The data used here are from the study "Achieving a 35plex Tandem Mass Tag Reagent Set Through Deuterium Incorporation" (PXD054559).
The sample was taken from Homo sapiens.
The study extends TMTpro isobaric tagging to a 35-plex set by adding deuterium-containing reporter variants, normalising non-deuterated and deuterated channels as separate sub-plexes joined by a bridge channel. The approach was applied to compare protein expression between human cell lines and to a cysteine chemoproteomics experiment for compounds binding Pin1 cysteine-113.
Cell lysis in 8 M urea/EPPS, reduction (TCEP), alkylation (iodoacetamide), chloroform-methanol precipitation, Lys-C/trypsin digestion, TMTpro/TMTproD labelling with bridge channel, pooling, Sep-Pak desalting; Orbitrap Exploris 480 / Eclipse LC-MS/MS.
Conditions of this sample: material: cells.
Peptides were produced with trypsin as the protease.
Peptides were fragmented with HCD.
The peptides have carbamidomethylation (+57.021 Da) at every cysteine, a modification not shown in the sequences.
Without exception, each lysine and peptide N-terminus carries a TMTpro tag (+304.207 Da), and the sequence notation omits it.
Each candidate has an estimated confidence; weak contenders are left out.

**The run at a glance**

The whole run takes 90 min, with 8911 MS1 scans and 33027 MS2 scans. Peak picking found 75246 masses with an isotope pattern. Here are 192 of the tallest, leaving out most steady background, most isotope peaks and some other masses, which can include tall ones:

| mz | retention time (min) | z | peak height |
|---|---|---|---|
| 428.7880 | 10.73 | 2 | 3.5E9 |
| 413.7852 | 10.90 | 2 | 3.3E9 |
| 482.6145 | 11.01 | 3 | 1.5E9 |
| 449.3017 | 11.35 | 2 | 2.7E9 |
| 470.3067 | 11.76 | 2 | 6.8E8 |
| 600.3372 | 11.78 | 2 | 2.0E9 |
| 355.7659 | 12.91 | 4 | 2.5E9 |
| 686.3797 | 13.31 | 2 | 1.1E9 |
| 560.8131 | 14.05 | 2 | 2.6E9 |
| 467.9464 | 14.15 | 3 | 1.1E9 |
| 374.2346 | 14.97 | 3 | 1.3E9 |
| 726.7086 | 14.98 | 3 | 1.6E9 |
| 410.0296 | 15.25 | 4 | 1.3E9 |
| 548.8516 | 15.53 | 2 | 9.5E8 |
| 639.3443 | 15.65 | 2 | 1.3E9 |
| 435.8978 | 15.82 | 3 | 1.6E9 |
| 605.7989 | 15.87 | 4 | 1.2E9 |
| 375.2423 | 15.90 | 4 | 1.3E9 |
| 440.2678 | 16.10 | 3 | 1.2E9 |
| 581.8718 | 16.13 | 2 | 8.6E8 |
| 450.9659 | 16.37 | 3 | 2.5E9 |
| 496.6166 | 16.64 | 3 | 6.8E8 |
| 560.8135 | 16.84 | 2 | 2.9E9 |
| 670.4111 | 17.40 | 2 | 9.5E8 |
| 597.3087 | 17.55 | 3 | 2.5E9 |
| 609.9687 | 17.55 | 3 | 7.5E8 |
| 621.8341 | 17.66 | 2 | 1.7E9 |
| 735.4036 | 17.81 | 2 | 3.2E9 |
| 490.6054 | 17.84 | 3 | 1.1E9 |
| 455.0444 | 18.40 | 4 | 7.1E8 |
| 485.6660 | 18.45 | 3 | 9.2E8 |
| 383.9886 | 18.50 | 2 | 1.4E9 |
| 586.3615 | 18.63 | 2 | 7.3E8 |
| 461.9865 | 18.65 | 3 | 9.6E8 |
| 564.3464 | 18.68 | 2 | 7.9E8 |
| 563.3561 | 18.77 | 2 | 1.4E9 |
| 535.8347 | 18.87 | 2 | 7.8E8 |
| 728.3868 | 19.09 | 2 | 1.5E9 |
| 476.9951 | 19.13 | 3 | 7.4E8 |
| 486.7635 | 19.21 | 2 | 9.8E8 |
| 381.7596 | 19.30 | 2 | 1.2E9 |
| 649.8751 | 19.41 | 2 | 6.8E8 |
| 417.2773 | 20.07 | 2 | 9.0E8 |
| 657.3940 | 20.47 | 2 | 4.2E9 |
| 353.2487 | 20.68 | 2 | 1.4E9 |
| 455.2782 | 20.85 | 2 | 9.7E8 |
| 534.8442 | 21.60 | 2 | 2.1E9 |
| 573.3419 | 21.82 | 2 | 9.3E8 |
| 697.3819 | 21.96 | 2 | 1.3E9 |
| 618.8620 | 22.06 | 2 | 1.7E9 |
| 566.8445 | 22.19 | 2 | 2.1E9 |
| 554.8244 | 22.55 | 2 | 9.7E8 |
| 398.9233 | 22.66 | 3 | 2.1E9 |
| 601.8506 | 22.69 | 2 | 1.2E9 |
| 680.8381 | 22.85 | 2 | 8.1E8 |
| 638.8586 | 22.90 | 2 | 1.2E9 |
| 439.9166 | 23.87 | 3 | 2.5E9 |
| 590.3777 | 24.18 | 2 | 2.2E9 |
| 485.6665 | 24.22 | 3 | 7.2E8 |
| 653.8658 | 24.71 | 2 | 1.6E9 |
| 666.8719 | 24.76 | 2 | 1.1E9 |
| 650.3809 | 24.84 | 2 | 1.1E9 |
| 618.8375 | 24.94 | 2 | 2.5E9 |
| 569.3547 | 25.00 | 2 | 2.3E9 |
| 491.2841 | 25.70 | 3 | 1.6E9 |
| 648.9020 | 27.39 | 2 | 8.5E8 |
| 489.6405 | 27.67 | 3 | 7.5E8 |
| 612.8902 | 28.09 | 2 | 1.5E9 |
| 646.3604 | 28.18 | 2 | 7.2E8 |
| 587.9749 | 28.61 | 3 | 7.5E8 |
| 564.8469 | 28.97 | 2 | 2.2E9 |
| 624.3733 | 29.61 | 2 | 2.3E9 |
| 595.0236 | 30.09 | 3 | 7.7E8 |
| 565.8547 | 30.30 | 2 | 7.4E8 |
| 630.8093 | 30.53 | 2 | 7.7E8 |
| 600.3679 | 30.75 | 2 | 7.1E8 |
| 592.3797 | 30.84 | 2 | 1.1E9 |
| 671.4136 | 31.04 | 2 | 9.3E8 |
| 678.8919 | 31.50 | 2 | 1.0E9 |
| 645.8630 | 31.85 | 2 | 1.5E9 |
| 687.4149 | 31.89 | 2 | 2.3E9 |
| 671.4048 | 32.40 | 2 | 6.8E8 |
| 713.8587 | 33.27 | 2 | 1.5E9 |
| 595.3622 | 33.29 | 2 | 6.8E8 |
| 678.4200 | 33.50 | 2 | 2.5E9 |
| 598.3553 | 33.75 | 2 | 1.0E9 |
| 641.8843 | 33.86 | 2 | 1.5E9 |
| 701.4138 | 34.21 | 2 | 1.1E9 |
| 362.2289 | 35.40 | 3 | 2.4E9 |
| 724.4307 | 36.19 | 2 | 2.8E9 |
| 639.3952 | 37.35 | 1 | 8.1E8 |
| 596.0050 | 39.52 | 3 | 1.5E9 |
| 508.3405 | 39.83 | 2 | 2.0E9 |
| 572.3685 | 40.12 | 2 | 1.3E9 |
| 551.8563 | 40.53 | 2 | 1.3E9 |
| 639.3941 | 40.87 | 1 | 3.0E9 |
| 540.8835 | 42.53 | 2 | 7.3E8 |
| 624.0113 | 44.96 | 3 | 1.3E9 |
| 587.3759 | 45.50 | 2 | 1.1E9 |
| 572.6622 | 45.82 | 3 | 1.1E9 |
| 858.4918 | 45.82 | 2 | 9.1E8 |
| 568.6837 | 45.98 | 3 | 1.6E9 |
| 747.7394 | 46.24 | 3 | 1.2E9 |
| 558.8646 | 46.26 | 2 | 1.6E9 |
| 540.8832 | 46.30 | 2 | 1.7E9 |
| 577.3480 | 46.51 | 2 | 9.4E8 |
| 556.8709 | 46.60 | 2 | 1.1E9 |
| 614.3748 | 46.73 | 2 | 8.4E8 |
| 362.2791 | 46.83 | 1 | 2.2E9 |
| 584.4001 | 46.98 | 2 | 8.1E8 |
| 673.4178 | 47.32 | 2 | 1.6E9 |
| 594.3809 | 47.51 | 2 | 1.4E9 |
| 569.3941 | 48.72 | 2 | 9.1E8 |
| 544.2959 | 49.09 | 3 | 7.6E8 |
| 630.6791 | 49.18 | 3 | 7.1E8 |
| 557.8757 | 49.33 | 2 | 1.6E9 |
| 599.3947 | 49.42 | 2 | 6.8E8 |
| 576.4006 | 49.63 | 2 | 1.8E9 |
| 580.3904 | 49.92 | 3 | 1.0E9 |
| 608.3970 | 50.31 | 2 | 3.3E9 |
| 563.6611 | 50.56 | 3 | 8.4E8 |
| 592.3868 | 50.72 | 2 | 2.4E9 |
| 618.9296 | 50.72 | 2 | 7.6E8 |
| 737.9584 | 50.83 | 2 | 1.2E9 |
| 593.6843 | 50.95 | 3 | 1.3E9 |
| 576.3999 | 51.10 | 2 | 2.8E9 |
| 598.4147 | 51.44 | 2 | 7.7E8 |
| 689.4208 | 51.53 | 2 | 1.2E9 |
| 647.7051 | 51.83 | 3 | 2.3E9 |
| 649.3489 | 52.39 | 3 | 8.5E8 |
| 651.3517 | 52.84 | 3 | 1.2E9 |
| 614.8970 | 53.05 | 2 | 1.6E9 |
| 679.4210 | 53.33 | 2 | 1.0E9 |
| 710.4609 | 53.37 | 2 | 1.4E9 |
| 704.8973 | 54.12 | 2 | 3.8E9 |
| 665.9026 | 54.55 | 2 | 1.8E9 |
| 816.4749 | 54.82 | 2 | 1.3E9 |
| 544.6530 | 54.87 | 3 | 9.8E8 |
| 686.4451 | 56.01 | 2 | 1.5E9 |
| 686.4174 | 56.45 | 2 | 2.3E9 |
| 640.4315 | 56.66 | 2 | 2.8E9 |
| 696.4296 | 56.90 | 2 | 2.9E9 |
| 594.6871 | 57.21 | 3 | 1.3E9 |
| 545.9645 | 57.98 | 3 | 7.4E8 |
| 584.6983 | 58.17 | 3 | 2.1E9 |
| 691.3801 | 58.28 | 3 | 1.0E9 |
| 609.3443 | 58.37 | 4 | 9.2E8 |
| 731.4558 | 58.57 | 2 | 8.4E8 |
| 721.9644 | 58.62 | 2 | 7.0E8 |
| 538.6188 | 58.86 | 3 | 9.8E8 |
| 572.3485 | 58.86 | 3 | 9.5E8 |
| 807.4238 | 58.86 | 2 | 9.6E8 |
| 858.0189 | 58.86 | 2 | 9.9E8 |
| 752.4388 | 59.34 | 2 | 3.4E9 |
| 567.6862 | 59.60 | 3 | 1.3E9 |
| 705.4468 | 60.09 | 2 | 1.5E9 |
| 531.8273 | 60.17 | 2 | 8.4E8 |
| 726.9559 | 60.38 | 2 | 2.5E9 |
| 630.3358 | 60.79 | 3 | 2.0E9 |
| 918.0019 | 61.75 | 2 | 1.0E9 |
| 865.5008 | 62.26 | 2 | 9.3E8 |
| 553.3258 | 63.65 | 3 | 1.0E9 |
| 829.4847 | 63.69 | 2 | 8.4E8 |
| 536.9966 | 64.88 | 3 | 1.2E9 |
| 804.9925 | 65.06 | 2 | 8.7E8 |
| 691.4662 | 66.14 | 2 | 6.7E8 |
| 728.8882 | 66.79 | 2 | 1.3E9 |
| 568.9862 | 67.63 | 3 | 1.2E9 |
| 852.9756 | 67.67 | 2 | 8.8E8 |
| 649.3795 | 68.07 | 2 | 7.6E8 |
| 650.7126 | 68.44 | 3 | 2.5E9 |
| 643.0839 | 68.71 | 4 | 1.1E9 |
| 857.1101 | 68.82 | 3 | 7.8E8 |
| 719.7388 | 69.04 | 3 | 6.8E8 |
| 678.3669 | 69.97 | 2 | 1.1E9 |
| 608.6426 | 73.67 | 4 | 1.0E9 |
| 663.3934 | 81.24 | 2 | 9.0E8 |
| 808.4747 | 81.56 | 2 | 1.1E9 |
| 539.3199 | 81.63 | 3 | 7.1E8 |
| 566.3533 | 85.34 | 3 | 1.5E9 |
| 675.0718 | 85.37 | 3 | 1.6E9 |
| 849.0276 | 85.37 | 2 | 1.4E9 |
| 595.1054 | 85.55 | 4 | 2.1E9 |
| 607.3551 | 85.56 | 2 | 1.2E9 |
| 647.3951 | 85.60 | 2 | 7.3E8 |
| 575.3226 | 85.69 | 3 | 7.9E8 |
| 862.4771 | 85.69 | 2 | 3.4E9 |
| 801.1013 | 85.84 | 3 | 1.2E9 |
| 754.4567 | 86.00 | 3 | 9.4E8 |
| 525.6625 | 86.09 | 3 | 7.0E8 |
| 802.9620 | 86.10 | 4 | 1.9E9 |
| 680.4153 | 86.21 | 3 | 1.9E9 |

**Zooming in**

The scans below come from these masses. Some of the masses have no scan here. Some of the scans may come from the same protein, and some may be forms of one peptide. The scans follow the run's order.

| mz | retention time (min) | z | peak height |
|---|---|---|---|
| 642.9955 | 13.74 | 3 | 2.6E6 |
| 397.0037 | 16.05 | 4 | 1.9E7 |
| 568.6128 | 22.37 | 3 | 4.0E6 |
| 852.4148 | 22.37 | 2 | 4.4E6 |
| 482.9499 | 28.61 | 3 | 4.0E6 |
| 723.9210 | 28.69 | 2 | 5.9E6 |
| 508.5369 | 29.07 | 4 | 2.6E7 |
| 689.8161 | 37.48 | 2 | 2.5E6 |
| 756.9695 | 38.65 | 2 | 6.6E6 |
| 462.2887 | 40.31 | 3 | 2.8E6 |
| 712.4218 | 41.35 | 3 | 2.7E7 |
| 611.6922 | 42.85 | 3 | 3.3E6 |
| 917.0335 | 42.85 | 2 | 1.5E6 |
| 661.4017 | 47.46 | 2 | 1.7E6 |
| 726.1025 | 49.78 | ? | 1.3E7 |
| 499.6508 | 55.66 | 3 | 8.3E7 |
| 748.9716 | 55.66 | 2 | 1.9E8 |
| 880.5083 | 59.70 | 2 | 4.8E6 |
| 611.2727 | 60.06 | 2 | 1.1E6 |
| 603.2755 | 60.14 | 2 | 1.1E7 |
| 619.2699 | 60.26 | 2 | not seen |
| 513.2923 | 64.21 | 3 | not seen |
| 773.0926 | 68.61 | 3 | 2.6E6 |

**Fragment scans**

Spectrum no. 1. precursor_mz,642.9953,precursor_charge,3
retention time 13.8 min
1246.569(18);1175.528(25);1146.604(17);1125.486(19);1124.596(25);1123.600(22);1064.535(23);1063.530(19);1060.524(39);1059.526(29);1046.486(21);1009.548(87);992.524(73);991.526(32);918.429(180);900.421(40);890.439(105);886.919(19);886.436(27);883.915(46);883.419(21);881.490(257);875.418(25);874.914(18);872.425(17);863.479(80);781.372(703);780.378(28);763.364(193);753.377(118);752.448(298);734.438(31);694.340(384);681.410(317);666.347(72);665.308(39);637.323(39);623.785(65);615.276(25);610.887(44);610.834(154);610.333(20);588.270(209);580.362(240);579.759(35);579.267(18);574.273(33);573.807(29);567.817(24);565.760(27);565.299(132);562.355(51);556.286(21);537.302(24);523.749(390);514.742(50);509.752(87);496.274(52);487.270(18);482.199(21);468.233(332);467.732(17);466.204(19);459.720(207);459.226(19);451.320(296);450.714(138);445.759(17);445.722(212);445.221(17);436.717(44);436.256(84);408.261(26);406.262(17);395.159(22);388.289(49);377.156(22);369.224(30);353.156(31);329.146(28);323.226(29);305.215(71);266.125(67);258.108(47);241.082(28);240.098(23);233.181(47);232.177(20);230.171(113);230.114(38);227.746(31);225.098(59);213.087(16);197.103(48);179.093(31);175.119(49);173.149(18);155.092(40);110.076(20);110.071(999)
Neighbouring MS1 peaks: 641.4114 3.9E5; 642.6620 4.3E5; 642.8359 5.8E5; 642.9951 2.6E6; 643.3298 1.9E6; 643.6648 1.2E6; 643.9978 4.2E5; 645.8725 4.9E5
Sequences that fit: {"MEESHQEATEK": "99%"}
Assignments:
imm. H: 110.071
SH-CO internal: 197.103
SH internal: 225.098
QE-CO internal: 230.114
QE-H2O internal: 240.098
QE internal: 258.108
HQ internal: 266.125
cleaved tag: 305.215
QEA internal: 329.146
SHQ internal: 353.156
a1: 408.261
b1: 436.256
b5-H2O 2+: 450.714
y1: 451.320
b5 2+: 459.720
HQEA internal: 466.204
ESHQ internal: 482.199
y6-H2O 2+: 496.274
b6-H2O 2+: 514.742
b6 2+: 523.749
a2: 537.302
y2-H2O: 562.355
b2: 565.299
y7 2+: 573.807
b7-H2O 2+: 579.267
b7-NH3 2+: 579.759
y2: 580.362
b7 2+: 588.270
b8-NH3 2+: 615.276
b8 2+: 623.785
precursor-NH3 3+: 637.323
b9-H2O 2+: 665.308
a3: 666.347
y3: 681.410
b3: 694.340
y4-H2O: 734.438
y4: 752.448
a4: 753.377
b4-H2O: 763.364
b4: 781.372
y5-H2O: 863.479
y5: 881.490
a5: 890.439
b5-H2O: 900.421
b5: 918.429
y6-NH3: 992.524
y6: 1009.548
b6: 1046.486
y7: 1146.604
b7: 1175.528
b8: 1246.569

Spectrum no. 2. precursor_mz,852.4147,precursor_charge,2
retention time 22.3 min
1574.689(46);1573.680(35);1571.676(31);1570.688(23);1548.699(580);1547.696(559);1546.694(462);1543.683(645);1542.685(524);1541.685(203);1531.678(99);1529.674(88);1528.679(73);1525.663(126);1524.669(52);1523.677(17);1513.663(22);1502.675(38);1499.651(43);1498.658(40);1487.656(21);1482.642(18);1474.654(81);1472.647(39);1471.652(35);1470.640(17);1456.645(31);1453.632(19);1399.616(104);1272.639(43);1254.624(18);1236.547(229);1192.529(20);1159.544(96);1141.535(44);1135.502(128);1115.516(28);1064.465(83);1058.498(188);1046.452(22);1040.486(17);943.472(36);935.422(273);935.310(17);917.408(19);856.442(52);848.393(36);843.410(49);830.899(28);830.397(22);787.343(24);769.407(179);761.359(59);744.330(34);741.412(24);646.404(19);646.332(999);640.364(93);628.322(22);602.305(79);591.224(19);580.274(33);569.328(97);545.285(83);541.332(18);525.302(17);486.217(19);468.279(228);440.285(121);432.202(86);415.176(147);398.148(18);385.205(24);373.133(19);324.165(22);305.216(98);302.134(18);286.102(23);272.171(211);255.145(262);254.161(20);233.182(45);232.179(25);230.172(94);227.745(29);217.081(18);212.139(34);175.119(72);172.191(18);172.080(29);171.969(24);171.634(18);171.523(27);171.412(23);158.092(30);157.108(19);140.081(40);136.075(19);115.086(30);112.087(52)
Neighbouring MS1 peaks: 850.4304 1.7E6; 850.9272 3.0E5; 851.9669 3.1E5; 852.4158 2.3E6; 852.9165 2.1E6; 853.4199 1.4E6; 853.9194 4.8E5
Sequences that fit: {"YTAESSDTLCPR": "99%"}
Assignments:
imm. R-NH3: 112.087
imm. Y: 136.075
y1-H2O: 157.108
y1-NH3: 158.092
y1: 175.119
ES internal: 217.081
y2-H2O: 254.161
y2-NH3: 255.145
y2: 272.171
TAE internal: 302.134
cleaved tag: 305.216
y3-NH3: 415.176
y3: 432.202
a1: 440.285
b1: 468.279
a2: 541.332
y4: 545.285
b2: 569.328
y5-H2O: 628.322
b3: 640.364
y5: 646.332
a4: 741.412
y6-NH3: 744.330
y6: 761.359
b4: 769.407
precursor-H2O 2+: 843.410
y7: 848.393
b5: 856.442
y8-H2O: 917.408
y8: 935.422
b6: 943.472
b7-H2O: 1040.486
y9-H2O: 1046.452
b7: 1058.498
y9: 1064.465
y10: 1135.502
b8-H2O: 1141.535
b8: 1159.544
y11: 1236.547
b9-H2O: 1254.624
b9: 1272.639

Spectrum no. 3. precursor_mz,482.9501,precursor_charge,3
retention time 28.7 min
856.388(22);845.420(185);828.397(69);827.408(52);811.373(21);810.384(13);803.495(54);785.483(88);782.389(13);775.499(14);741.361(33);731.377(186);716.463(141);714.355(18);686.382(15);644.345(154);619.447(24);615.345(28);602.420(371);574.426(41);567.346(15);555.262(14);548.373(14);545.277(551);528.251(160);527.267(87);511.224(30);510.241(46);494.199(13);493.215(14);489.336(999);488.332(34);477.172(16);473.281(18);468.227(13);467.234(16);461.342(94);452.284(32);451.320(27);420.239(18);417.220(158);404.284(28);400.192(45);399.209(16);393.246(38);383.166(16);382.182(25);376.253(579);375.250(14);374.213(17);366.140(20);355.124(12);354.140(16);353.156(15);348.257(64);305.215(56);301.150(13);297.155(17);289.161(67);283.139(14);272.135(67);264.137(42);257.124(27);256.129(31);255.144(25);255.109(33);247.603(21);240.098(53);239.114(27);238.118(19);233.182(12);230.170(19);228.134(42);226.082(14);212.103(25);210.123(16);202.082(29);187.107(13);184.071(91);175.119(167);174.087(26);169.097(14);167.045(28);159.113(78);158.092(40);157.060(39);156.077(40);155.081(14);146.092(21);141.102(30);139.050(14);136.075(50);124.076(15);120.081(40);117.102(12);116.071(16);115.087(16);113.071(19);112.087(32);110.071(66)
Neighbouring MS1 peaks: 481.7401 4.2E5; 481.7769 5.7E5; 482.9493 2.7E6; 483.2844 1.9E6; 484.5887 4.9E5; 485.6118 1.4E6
Sequences that fit: {"ALINSVQQNR": "99%"}
Assignments:
imm. R-NH3: 112.087
y1-NH3: 158.092
SV-CO internal: 159.113
SV-H2O internal: 169.097
NS-CO internal: 174.087
y1: 175.119
NS-H2O internal: 184.071
SV internal: 187.107
NS internal: 202.082
IN internal: 228.134
QQ internal: 257.124
y2-NH3: 272.135
NSV-H2O internal: 283.139
y2: 289.161
NSV internal: 301.150
cleaved tag: 305.215
a1: 348.257
b1: 376.253
y3-H2O: 399.209
y3-NH3: 400.192
y3: 417.220
a2: 461.342
b2: 489.336
y4-H2O: 527.267
y4-NH3: 528.251
y4: 545.277
a3: 574.426
b3: 602.420
y5: 644.345
y6-NH3: 714.355
b4: 716.463
y6: 731.377
a5: 775.499
b5-H2O: 785.483
b5: 803.495
y7-H2O: 827.408
y7-NH3: 828.397
y7: 845.420

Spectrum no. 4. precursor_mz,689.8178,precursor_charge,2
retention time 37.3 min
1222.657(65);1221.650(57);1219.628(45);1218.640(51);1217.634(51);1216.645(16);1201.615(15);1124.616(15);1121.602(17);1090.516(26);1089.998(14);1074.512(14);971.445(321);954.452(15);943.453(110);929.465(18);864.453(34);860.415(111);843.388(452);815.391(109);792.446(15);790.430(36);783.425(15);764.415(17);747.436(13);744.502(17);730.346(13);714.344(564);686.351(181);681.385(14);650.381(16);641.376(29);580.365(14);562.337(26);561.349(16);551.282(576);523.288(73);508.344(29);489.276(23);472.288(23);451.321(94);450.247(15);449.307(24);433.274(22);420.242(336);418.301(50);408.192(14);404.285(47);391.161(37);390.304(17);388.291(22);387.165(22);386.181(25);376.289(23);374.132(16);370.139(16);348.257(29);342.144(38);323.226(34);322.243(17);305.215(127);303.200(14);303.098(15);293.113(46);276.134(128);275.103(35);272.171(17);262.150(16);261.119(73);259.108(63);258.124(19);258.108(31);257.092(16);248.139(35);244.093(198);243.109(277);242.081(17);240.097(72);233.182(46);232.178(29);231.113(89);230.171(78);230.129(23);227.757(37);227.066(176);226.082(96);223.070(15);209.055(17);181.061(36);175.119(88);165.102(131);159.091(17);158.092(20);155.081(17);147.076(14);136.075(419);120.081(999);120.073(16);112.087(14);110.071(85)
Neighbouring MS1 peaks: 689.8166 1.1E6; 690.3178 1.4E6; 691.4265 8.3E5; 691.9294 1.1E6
Sequences that fit: {"DMYEQFQN": "95%"}
Assignments:
imm. F: 120.081
imm. Y: 136.075
EQ-H2O internal: 240.097
y2-H2O: 243.109
y2-NH3: 244.093
QF-CO internal: 248.139
EQ internal: 258.108
y2: 261.119
YE-H2O internal: 275.103
QF internal: 276.134
YE internal: 293.113
cleaved tag: 305.215
y3-NH3: 391.161
y3: 408.192
b1: 420.242
a2: 523.288
b2: 551.282
a3: 686.351
b3: 714.344
a4: 815.391
b4: 843.388
a5: 943.453
b5: 971.445

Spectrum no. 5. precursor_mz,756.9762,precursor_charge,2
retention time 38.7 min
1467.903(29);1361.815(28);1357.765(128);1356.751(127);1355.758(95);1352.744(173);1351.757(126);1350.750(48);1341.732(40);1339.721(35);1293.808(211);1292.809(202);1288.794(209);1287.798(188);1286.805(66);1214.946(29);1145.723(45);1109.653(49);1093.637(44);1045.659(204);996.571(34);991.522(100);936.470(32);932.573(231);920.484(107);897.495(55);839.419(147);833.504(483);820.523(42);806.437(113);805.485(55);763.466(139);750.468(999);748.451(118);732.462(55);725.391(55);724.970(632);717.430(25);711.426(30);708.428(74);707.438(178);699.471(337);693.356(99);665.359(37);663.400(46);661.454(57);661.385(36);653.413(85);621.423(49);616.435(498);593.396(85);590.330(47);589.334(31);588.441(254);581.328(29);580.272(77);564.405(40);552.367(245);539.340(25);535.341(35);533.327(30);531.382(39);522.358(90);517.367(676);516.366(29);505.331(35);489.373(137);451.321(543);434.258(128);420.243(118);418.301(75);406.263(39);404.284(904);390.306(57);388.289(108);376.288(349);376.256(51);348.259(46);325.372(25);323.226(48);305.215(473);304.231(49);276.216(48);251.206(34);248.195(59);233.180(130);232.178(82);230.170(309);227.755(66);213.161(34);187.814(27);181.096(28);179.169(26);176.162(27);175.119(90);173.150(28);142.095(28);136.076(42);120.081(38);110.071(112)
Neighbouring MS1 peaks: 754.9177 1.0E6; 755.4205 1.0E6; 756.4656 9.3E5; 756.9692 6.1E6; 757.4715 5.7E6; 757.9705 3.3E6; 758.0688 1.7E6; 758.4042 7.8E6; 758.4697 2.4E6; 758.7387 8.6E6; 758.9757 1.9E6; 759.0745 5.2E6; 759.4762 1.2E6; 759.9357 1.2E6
Sequences that fit: {"VIVM[+15.9949]PTTK": "90%"}
Assignments:
cleaved tag: 305.215
a1: 376.288
b1: 404.284
y1: 451.321
a2: 489.373
b2: 517.367
y2-NH3: 535.341
y2: 552.367
a3: 588.441
b3: 616.435
y3: 653.413
b4-CH4SO: 699.471
precursor-CH4SO 2+: 724.970
y4-H2O: 732.462
precursor-NH3 2+: 748.451
y4: 750.468
b4: 763.466
y5-CH4SO: 833.504
y5: 897.495
y6-CH4SO: 932.573
y6: 996.571
y7-CH4SO: 1045.659
y7: 1109.653

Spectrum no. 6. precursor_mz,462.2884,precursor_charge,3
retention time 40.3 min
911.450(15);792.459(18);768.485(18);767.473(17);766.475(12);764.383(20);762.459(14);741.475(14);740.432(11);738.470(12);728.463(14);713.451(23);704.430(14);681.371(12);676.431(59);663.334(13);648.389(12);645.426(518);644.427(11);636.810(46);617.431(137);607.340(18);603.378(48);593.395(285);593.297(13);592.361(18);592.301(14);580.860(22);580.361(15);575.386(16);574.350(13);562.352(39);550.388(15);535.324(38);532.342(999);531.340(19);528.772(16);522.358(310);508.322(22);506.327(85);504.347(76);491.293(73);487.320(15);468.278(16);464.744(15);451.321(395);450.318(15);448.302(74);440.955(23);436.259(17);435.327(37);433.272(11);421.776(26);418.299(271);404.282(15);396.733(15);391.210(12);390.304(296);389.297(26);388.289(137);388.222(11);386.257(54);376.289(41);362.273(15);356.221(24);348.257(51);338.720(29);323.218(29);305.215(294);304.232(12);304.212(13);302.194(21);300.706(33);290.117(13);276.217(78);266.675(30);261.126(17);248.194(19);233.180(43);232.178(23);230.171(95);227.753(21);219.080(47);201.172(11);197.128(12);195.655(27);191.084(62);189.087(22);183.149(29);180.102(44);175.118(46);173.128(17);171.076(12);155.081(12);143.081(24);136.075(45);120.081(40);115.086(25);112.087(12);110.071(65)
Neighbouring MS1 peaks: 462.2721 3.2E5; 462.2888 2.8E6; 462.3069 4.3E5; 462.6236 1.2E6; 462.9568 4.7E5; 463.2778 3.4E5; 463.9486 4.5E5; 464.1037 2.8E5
Sequences that fit: {"LNIM[+15.9949]AAK": "99%"}
Assignments:
AA-CO internal: 115.086
AA internal: 143.081
M[+15.9949]A-CO internal: 191.084
M[+15.9949]A internal: 219.080
IM[+15.9949] internal: 261.126
M[+15.9949]AA internal: 290.117
cleaved tag: 305.215
a1: 390.304
b1: 418.299
precursor-CH4SO 3+: 440.955
y1: 451.321
a2: 504.347
y2: 522.358
b2: 532.342
y3-H2O: 575.386
y3: 593.395
a3: 617.431
b3: 645.426
y4-CH4SO: 676.431
b4-CH4SO: 728.463
y4: 740.432
b4: 792.459

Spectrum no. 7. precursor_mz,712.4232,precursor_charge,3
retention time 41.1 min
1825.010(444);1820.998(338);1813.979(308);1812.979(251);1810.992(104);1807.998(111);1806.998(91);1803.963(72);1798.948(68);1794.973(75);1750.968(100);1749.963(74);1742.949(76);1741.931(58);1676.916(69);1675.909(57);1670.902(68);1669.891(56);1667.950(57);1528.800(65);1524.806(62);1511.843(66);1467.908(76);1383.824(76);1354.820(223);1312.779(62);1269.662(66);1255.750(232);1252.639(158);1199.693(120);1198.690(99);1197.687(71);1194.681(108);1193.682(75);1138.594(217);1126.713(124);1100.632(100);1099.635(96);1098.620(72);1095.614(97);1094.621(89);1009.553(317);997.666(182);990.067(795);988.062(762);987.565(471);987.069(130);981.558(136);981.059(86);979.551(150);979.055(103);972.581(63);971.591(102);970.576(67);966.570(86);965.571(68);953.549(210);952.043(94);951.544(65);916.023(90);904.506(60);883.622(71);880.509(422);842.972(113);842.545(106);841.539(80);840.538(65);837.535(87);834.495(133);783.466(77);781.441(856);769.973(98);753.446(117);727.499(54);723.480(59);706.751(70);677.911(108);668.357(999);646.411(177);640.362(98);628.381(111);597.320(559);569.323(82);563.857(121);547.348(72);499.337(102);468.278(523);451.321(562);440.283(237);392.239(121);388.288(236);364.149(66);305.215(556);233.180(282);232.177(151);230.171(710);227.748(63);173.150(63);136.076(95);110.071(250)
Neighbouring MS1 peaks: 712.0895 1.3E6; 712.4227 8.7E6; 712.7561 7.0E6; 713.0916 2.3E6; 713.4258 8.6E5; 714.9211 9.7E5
Sequences that fit: {"YEAIVEENKK": "99%"}
Assignments:
imm. Y: 136.076
cleaved tag: 305.215
a1: 440.283
y1: 451.321
b1: 468.278
y3 2+: 499.337
y4 2+: 563.857
a2: 569.323
b2: 597.320
y5 2+: 628.381
a3: 640.362
b3: 668.357
y6 2+: 677.911
precursor-NH3 3+: 706.751
a4: 753.446
y8 2+: 769.973
b4: 781.441
y9 2+: 834.495
b9 2+: 842.972
b5: 880.509
y2: 883.622
a6: 981.558
y3: 997.666
b6: 1009.553
y4: 1126.713
b7: 1138.594
b8: 1252.639
y5: 1255.750
y6: 1354.820
y7: 1467.908

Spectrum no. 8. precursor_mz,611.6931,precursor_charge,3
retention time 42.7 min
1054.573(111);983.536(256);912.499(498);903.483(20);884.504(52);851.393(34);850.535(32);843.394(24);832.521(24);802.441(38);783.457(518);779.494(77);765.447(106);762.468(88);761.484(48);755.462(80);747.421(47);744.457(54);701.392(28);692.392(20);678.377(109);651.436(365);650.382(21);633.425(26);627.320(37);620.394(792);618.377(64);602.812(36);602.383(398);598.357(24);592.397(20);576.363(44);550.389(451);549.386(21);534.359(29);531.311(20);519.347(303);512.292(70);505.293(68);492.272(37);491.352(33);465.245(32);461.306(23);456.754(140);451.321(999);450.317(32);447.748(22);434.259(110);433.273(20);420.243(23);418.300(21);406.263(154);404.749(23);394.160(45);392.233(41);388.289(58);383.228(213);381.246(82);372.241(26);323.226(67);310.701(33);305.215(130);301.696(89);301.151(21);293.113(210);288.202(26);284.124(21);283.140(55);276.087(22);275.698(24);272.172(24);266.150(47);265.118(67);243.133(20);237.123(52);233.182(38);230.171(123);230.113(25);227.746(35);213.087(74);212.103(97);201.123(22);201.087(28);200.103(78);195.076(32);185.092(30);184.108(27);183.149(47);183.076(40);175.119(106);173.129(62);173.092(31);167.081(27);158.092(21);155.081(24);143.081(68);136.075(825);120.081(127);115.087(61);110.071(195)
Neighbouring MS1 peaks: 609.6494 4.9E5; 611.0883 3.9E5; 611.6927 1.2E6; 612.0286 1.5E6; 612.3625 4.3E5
Sequences that fit: {"TITYEAAQTVK": "99%"}
Assignments:
AA-CO internal: 115.087
imm. Y: 136.075
AA internal: 143.081
EA-CO internal: 173.092
TV-CO internal: 173.129
EA-H2O internal: 183.076
AQ internal: 200.103
EA internal: 201.087
TV internal: 201.123
QT-H2O internal: 212.103
QT internal: 230.113
TY-CO internal: 237.123
TY internal: 265.118
y2 2+: 275.698
AQT-H2O internal: 283.140
YE internal: 293.113
AQT internal: 301.151
cleaved tag: 305.215
y4-H2O 2+: 381.246
TYE internal: 394.160
b1: 406.263
y1: 451.321
a2: 491.352
b2: 519.347
y2: 550.389
a3: 592.397
b3-H2O: 602.383
b3: 620.394
y3-H2O: 633.425
y3: 651.436
a4: 755.462
y4-H2O: 761.484
y4-NH3: 762.468
b4-H2O: 765.447
y4: 779.494
b4: 783.457
y5-H2O: 832.521
y5: 850.535
a5: 884.504
b5: 912.499
b6: 983.536
b7: 1054.573

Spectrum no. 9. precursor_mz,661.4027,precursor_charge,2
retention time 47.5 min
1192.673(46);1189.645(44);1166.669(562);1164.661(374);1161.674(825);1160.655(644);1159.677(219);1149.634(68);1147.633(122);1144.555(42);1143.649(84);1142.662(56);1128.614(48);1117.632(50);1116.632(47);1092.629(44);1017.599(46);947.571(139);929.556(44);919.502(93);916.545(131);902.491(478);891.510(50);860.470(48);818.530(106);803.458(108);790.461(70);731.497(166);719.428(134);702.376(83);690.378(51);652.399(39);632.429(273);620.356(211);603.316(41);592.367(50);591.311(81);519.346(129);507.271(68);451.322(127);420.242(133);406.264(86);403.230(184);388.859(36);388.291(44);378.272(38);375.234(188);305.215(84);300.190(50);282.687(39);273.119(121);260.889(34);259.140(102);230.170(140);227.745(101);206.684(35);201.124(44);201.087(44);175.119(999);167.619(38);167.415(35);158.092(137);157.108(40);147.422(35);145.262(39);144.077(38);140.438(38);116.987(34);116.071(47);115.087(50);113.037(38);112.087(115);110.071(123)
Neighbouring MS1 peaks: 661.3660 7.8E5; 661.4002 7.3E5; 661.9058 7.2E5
Sequences that fit: {"TLLVSEVTR": "99%"}
Assignments:
imm. R-NH3: 112.087
y1-H2O: 157.108
y1-NH3: 158.092
y1: 175.119
y2-NH3: 259.140
LVS internal: 300.190
cleaved tag: 305.215
y3: 375.234
b1: 406.264
b2: 519.346
y5: 591.311
b3: 632.429
precursor-H2O 2+: 652.399
y6: 690.378
b4: 731.497
y7: 803.458
b5: 818.530
y8: 916.545
b6-H2O: 929.556
b6: 947.571

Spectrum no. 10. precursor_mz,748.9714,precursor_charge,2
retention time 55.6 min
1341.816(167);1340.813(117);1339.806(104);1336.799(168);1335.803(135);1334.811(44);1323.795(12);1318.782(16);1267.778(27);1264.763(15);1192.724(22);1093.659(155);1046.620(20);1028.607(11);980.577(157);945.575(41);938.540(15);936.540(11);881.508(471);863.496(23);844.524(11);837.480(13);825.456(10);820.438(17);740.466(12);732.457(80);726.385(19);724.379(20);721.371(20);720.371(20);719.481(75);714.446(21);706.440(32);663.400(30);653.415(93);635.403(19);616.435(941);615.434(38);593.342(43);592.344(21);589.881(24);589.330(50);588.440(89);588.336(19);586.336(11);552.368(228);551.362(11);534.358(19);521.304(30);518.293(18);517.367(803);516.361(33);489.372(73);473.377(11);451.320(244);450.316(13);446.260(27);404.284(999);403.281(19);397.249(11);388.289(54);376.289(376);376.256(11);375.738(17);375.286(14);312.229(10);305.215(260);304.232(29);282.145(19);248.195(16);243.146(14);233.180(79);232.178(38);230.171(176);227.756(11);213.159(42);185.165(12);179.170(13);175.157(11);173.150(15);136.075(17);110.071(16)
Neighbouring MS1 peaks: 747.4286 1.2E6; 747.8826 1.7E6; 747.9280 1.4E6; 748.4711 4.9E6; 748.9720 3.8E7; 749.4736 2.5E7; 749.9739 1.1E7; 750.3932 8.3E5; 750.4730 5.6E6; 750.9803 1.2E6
Compared with scan 5, this peptide measures about 16.01 Da lighter. Shared peaks include that scan's b1, b2, b3, y1, y2 and y3. Moved by the same mass: scan 5's y6 to 980.577, y7 to 1093.659.
Sequences that fit: {"VIVMPTTK": "99%"}
Assignments:
IV-CO internal: 185.165
IV internal: 213.159
cleaved tag: 305.215
y4 2+: 375.738
a1: 376.289
b1: 404.284
y1: 451.320
a2: 489.372
b2: 517.367
y2-H2O: 534.358
y2: 552.368
a3: 588.440
b3: 616.435
y3-H2O: 635.403
y3: 653.415
y4-H2O: 732.457
b5: 844.524
y5-H2O: 863.496
y5: 881.508
b6: 945.575
y6: 980.577
b7-H2O: 1028.607
b7: 1046.620
y7: 1093.659

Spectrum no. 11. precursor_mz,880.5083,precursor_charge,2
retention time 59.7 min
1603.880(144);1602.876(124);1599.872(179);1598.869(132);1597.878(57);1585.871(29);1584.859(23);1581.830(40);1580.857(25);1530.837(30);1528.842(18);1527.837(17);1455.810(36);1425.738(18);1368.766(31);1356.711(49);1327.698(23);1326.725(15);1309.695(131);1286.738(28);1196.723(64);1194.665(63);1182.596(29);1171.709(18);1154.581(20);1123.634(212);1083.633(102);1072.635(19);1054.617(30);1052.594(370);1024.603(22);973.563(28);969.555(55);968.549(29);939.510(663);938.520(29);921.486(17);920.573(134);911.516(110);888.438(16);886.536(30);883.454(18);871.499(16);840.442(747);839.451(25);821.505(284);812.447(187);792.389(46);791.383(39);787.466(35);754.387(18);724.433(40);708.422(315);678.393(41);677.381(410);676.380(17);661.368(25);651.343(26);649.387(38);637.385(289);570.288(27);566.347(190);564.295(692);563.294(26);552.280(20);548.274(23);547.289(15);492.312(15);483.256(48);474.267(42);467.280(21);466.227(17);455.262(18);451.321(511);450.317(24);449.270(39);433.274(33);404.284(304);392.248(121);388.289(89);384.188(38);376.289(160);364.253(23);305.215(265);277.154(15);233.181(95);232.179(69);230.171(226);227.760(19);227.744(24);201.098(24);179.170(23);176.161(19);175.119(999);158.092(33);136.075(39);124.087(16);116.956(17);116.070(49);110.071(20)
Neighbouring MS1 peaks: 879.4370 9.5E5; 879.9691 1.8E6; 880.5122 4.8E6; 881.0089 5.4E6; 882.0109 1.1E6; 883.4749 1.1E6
Sequences that fit: {"SGDLYVLAADK": "99%"}
Assignments:
imm. Y: 136.075
LY internal: 277.154
cleaved tag: 305.215
a1: 364.253
b1: 392.248
b2: 449.270
y1: 451.321
b3: 564.295
y2: 566.347
y3: 637.385
a4: 649.387
y10-NH3 2+: 676.380
b4: 677.381
y4: 708.422
a5: 812.447
y5: 821.505
b5: 840.442
precursor-H2O 2+: 871.499
a6: 911.516
y6: 920.573
b6: 939.510
a7: 1024.603
b7: 1052.594
y7: 1083.633
b8: 1123.634
b9: 1194.665
y8: 1196.723
b10: 1309.695
y10: 1368.766

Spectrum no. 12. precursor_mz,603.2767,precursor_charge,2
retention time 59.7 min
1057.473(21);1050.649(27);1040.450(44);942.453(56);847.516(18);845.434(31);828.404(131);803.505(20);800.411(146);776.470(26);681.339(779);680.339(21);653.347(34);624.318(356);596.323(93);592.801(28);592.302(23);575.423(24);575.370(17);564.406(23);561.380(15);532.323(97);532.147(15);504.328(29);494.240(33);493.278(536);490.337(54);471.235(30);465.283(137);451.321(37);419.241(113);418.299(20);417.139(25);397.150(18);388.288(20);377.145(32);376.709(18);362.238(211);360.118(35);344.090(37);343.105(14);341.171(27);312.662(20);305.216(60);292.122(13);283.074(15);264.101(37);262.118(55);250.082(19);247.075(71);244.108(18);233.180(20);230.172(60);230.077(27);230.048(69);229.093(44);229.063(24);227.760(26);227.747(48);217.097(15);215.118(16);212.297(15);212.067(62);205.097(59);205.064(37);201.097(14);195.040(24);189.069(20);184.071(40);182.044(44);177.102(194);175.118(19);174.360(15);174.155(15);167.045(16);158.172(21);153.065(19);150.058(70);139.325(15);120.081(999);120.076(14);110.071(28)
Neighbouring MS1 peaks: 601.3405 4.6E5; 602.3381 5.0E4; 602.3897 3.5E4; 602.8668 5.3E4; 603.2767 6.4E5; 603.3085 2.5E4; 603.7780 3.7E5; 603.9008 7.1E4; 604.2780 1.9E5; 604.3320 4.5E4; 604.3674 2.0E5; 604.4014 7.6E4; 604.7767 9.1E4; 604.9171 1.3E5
Sequences that fit: {"GMMGFNNM": "99%"}
Assignments:
imm. F: 120.081
y1: 150.058
GF-CO internal: 177.102
MG internal: 189.069
NN-CO internal: 201.097
GF internal: 205.097
NN internal: 229.093
y2-NH3: 247.075
FN internal: 262.118
y2: 264.101
cleaved tag: 305.216
b1: 362.238
a2: 465.283
b2: 493.278
a3: 596.323
b3: 624.318
a4: 653.347
b4: 681.339
a5: 800.411
b5: 828.404
b6: 942.453

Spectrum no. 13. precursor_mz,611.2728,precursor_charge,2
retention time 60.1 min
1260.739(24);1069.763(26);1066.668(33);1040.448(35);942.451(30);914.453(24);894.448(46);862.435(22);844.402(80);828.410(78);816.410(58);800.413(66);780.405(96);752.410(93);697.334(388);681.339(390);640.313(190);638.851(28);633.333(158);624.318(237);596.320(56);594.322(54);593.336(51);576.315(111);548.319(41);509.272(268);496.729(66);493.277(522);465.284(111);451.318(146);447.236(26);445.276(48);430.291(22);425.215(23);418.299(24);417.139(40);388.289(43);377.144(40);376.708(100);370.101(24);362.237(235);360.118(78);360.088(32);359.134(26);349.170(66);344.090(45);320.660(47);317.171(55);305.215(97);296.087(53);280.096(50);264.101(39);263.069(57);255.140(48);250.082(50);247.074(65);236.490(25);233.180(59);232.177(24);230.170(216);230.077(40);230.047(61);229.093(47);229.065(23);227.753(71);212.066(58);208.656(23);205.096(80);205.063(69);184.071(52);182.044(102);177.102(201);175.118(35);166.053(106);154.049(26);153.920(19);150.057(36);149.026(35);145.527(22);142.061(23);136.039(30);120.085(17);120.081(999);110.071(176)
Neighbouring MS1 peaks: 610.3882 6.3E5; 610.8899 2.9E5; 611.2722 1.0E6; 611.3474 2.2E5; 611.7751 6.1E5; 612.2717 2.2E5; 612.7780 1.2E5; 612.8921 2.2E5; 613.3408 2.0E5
Sequences that fit: {"GM[+15.9949]MGFNNM": "45%", "GMMGFNNM[+15.9949]": "35%", "GMM[+15.9949]GFNNM": "15%"}
Assignments (first sequence):
imm. F: 120.081
y1: 150.057
y2-NH3: 247.074
y2: 264.101
cleaved tag: 305.215
b1: 362.237
b2-CH4SO: 445.276
b2: 509.272
b3-CH4SO: 576.315
b4-CH4SO: 633.333
b3: 640.313
b4: 697.334
b5-CH4SO: 780.405
a5: 816.410
b5: 844.402
b6-CH4SO: 894.448

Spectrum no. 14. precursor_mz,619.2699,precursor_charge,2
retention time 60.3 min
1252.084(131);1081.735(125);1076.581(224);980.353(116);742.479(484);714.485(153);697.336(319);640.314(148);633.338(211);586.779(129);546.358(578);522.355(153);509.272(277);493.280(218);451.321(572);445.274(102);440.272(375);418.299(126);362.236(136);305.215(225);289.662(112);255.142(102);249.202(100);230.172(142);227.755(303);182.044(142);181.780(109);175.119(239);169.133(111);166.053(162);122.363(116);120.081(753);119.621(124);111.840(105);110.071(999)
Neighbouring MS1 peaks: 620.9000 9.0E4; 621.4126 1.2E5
Sequences that fit: {"GM[+15.9949]MGFNNM[+15.9949]": "70%", "GMM[+15.9949]GFNNM[+15.9949]": "30%"}
Assignments (first sequence):
imm. F: 120.081
y1: 166.053
cleaved tag: 305.215
b1: 362.236
b2-CH4SO: 445.274
b2: 509.272
b4-CH4SO: 633.338
b3: 640.314
b4: 697.336

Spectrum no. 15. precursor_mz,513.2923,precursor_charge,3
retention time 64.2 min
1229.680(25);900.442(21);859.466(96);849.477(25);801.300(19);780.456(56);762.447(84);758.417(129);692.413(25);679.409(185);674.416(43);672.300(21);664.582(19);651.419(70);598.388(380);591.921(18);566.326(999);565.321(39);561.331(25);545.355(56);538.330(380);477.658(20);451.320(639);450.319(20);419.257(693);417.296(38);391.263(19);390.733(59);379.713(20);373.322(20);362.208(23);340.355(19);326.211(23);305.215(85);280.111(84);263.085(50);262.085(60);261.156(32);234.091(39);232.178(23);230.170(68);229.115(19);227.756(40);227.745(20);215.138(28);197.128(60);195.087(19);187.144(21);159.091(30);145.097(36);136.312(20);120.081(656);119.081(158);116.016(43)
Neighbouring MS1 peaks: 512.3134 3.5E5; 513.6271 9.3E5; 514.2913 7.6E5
Sequences that fit: {"NFITCFK": "99%"}
Assignments:
imm. F: 120.081
IT-CO internal: 187.144
IT-H2O internal: 197.128
IT internal: 215.138
TC-CO internal: 234.091
TC internal: 262.085
cleaved tag: 305.215
FIT internal: 362.208
y3 2+: 379.713
a1: 391.263
b1: 419.257
y1: 451.320
a2: 538.330
b2: 566.326
y2: 598.388
a3: 651.419
b3: 679.409
y3: 758.417
b4-H2O: 762.447
b4: 780.456
y4: 859.466

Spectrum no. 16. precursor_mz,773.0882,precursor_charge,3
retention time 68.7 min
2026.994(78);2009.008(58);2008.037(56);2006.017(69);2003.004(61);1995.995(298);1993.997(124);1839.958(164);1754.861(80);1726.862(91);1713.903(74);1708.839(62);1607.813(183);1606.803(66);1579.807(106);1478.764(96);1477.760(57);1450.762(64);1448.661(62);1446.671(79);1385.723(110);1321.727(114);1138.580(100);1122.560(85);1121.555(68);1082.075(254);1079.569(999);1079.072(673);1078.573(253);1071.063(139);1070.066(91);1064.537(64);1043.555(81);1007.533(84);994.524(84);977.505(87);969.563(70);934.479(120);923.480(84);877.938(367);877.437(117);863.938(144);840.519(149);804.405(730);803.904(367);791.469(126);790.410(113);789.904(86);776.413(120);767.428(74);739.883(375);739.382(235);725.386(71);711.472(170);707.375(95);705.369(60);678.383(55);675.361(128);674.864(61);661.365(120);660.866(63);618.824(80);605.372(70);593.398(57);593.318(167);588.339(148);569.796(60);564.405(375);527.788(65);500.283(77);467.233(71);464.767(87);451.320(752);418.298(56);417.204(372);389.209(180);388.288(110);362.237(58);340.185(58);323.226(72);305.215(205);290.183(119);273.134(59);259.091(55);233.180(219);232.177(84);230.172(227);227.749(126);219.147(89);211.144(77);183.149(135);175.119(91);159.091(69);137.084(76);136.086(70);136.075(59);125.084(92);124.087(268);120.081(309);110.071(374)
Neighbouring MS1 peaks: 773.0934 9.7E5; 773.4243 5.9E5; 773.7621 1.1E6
Sequences that fit: {"GSRPYESGPLEEFLK": "90%"}
Assignments:
imm. F: 120.081
imm. Y: 136.075
cleaved tag: 305.215
PLE internal: 340.185
b1: 362.237
y1: 451.320
y2: 564.405
b8 2+: 569.796
b3-NH3: 588.339
b3: 605.372
b10 2+: 674.864
y3: 711.472
b11 2+: 739.382
b11 2+ M+1: 739.883
precursor-NH3 3+: 767.428
b12 2+: 803.904
y4: 840.519
b13 2+: 877.437
y5: 969.563
b6-NH3: 977.505
b6: 994.524
b7-NH3: 1064.537
b8-NH3: 1121.555
b8-NH3 M+1: 1122.560
b8: 1138.580
b11: 1477.760
b11 M+1: 1478.764
b12: 1606.803

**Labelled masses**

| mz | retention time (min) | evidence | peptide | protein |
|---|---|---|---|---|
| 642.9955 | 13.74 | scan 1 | MEESHQEATEK | NSMCE4A |
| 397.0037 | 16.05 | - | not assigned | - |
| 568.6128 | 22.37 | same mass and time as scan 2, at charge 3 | YTAESSDTLCPR | IARS2 |
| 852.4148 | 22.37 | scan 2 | YTAESSDTLCPR | IARS2 |
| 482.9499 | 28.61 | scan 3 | ALINSVQQNR | NSMCE4A |
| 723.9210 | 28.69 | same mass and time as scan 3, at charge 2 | ALINSVQQNR | NSMCE4A |
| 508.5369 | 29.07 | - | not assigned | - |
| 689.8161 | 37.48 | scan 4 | DMYEQFQN | SRP54 |
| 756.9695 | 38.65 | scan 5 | VIVM[+15.9949]PTTK | IARS2 |
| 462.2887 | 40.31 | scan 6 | LNIM[+15.9949]AAK | CTNNA1 |
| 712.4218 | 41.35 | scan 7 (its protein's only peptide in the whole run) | YEAIVEENKK | MYCBP (rests on one peptide) |
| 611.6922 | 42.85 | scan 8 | TITYEAAQTVK | a variant or close relative of EPB41 |
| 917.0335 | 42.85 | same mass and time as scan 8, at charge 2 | TITYEAAQTVK | a variant or close relative of EPB41 |
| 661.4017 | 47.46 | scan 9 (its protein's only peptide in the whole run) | TLLVSEVTR | SH3BP4 (rests on one peptide) |
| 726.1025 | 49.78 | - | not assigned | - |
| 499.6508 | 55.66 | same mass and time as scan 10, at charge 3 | VIVMPTTK | IARS2 |
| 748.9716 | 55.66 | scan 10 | VIVMPTTK | IARS2 |
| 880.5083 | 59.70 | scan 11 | SGDLYVLAADK | IARS2 |
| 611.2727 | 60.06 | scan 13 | GM[+15.9949]MGFNNM (site uncertain) | SRP54 |
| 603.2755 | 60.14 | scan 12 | GMMGFNNM | SRP54 |
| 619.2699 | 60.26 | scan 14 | GM[+15.9949]MGFNNM[+15.9949] (site uncertain) | SRP54 |
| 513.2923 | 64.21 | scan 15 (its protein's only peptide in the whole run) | NFITCFK | C8orf82 (rests on one peptide) |
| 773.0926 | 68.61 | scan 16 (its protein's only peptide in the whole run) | GSRPYESGPLEEFLK | PLA2G6 (rests on one peptide) |

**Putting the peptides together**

- Scans 1 and 3: 2 peptides of Non-structural maintenance of chromosomes element 4 homolog A (NSMCE4A, Q9NXX6). These scans cover residues 91-100 and 255-265 of its 385 residues.
- Scans 2, 5, 10 and 11: 3 peptides of Isoleucine--tRNA ligase, mitochondrial (IARS2, Q9NSE4). These scans cover residues 326-336, 977-984 and 993-1004 of its 1012 residues.
- Scans 4, 12, 13 and 14: 2 peptides of Signal recognition particle subunit SRP54 (SRP54, P61011). These scans cover residues 331-338 and 497-504 of its 504 residues.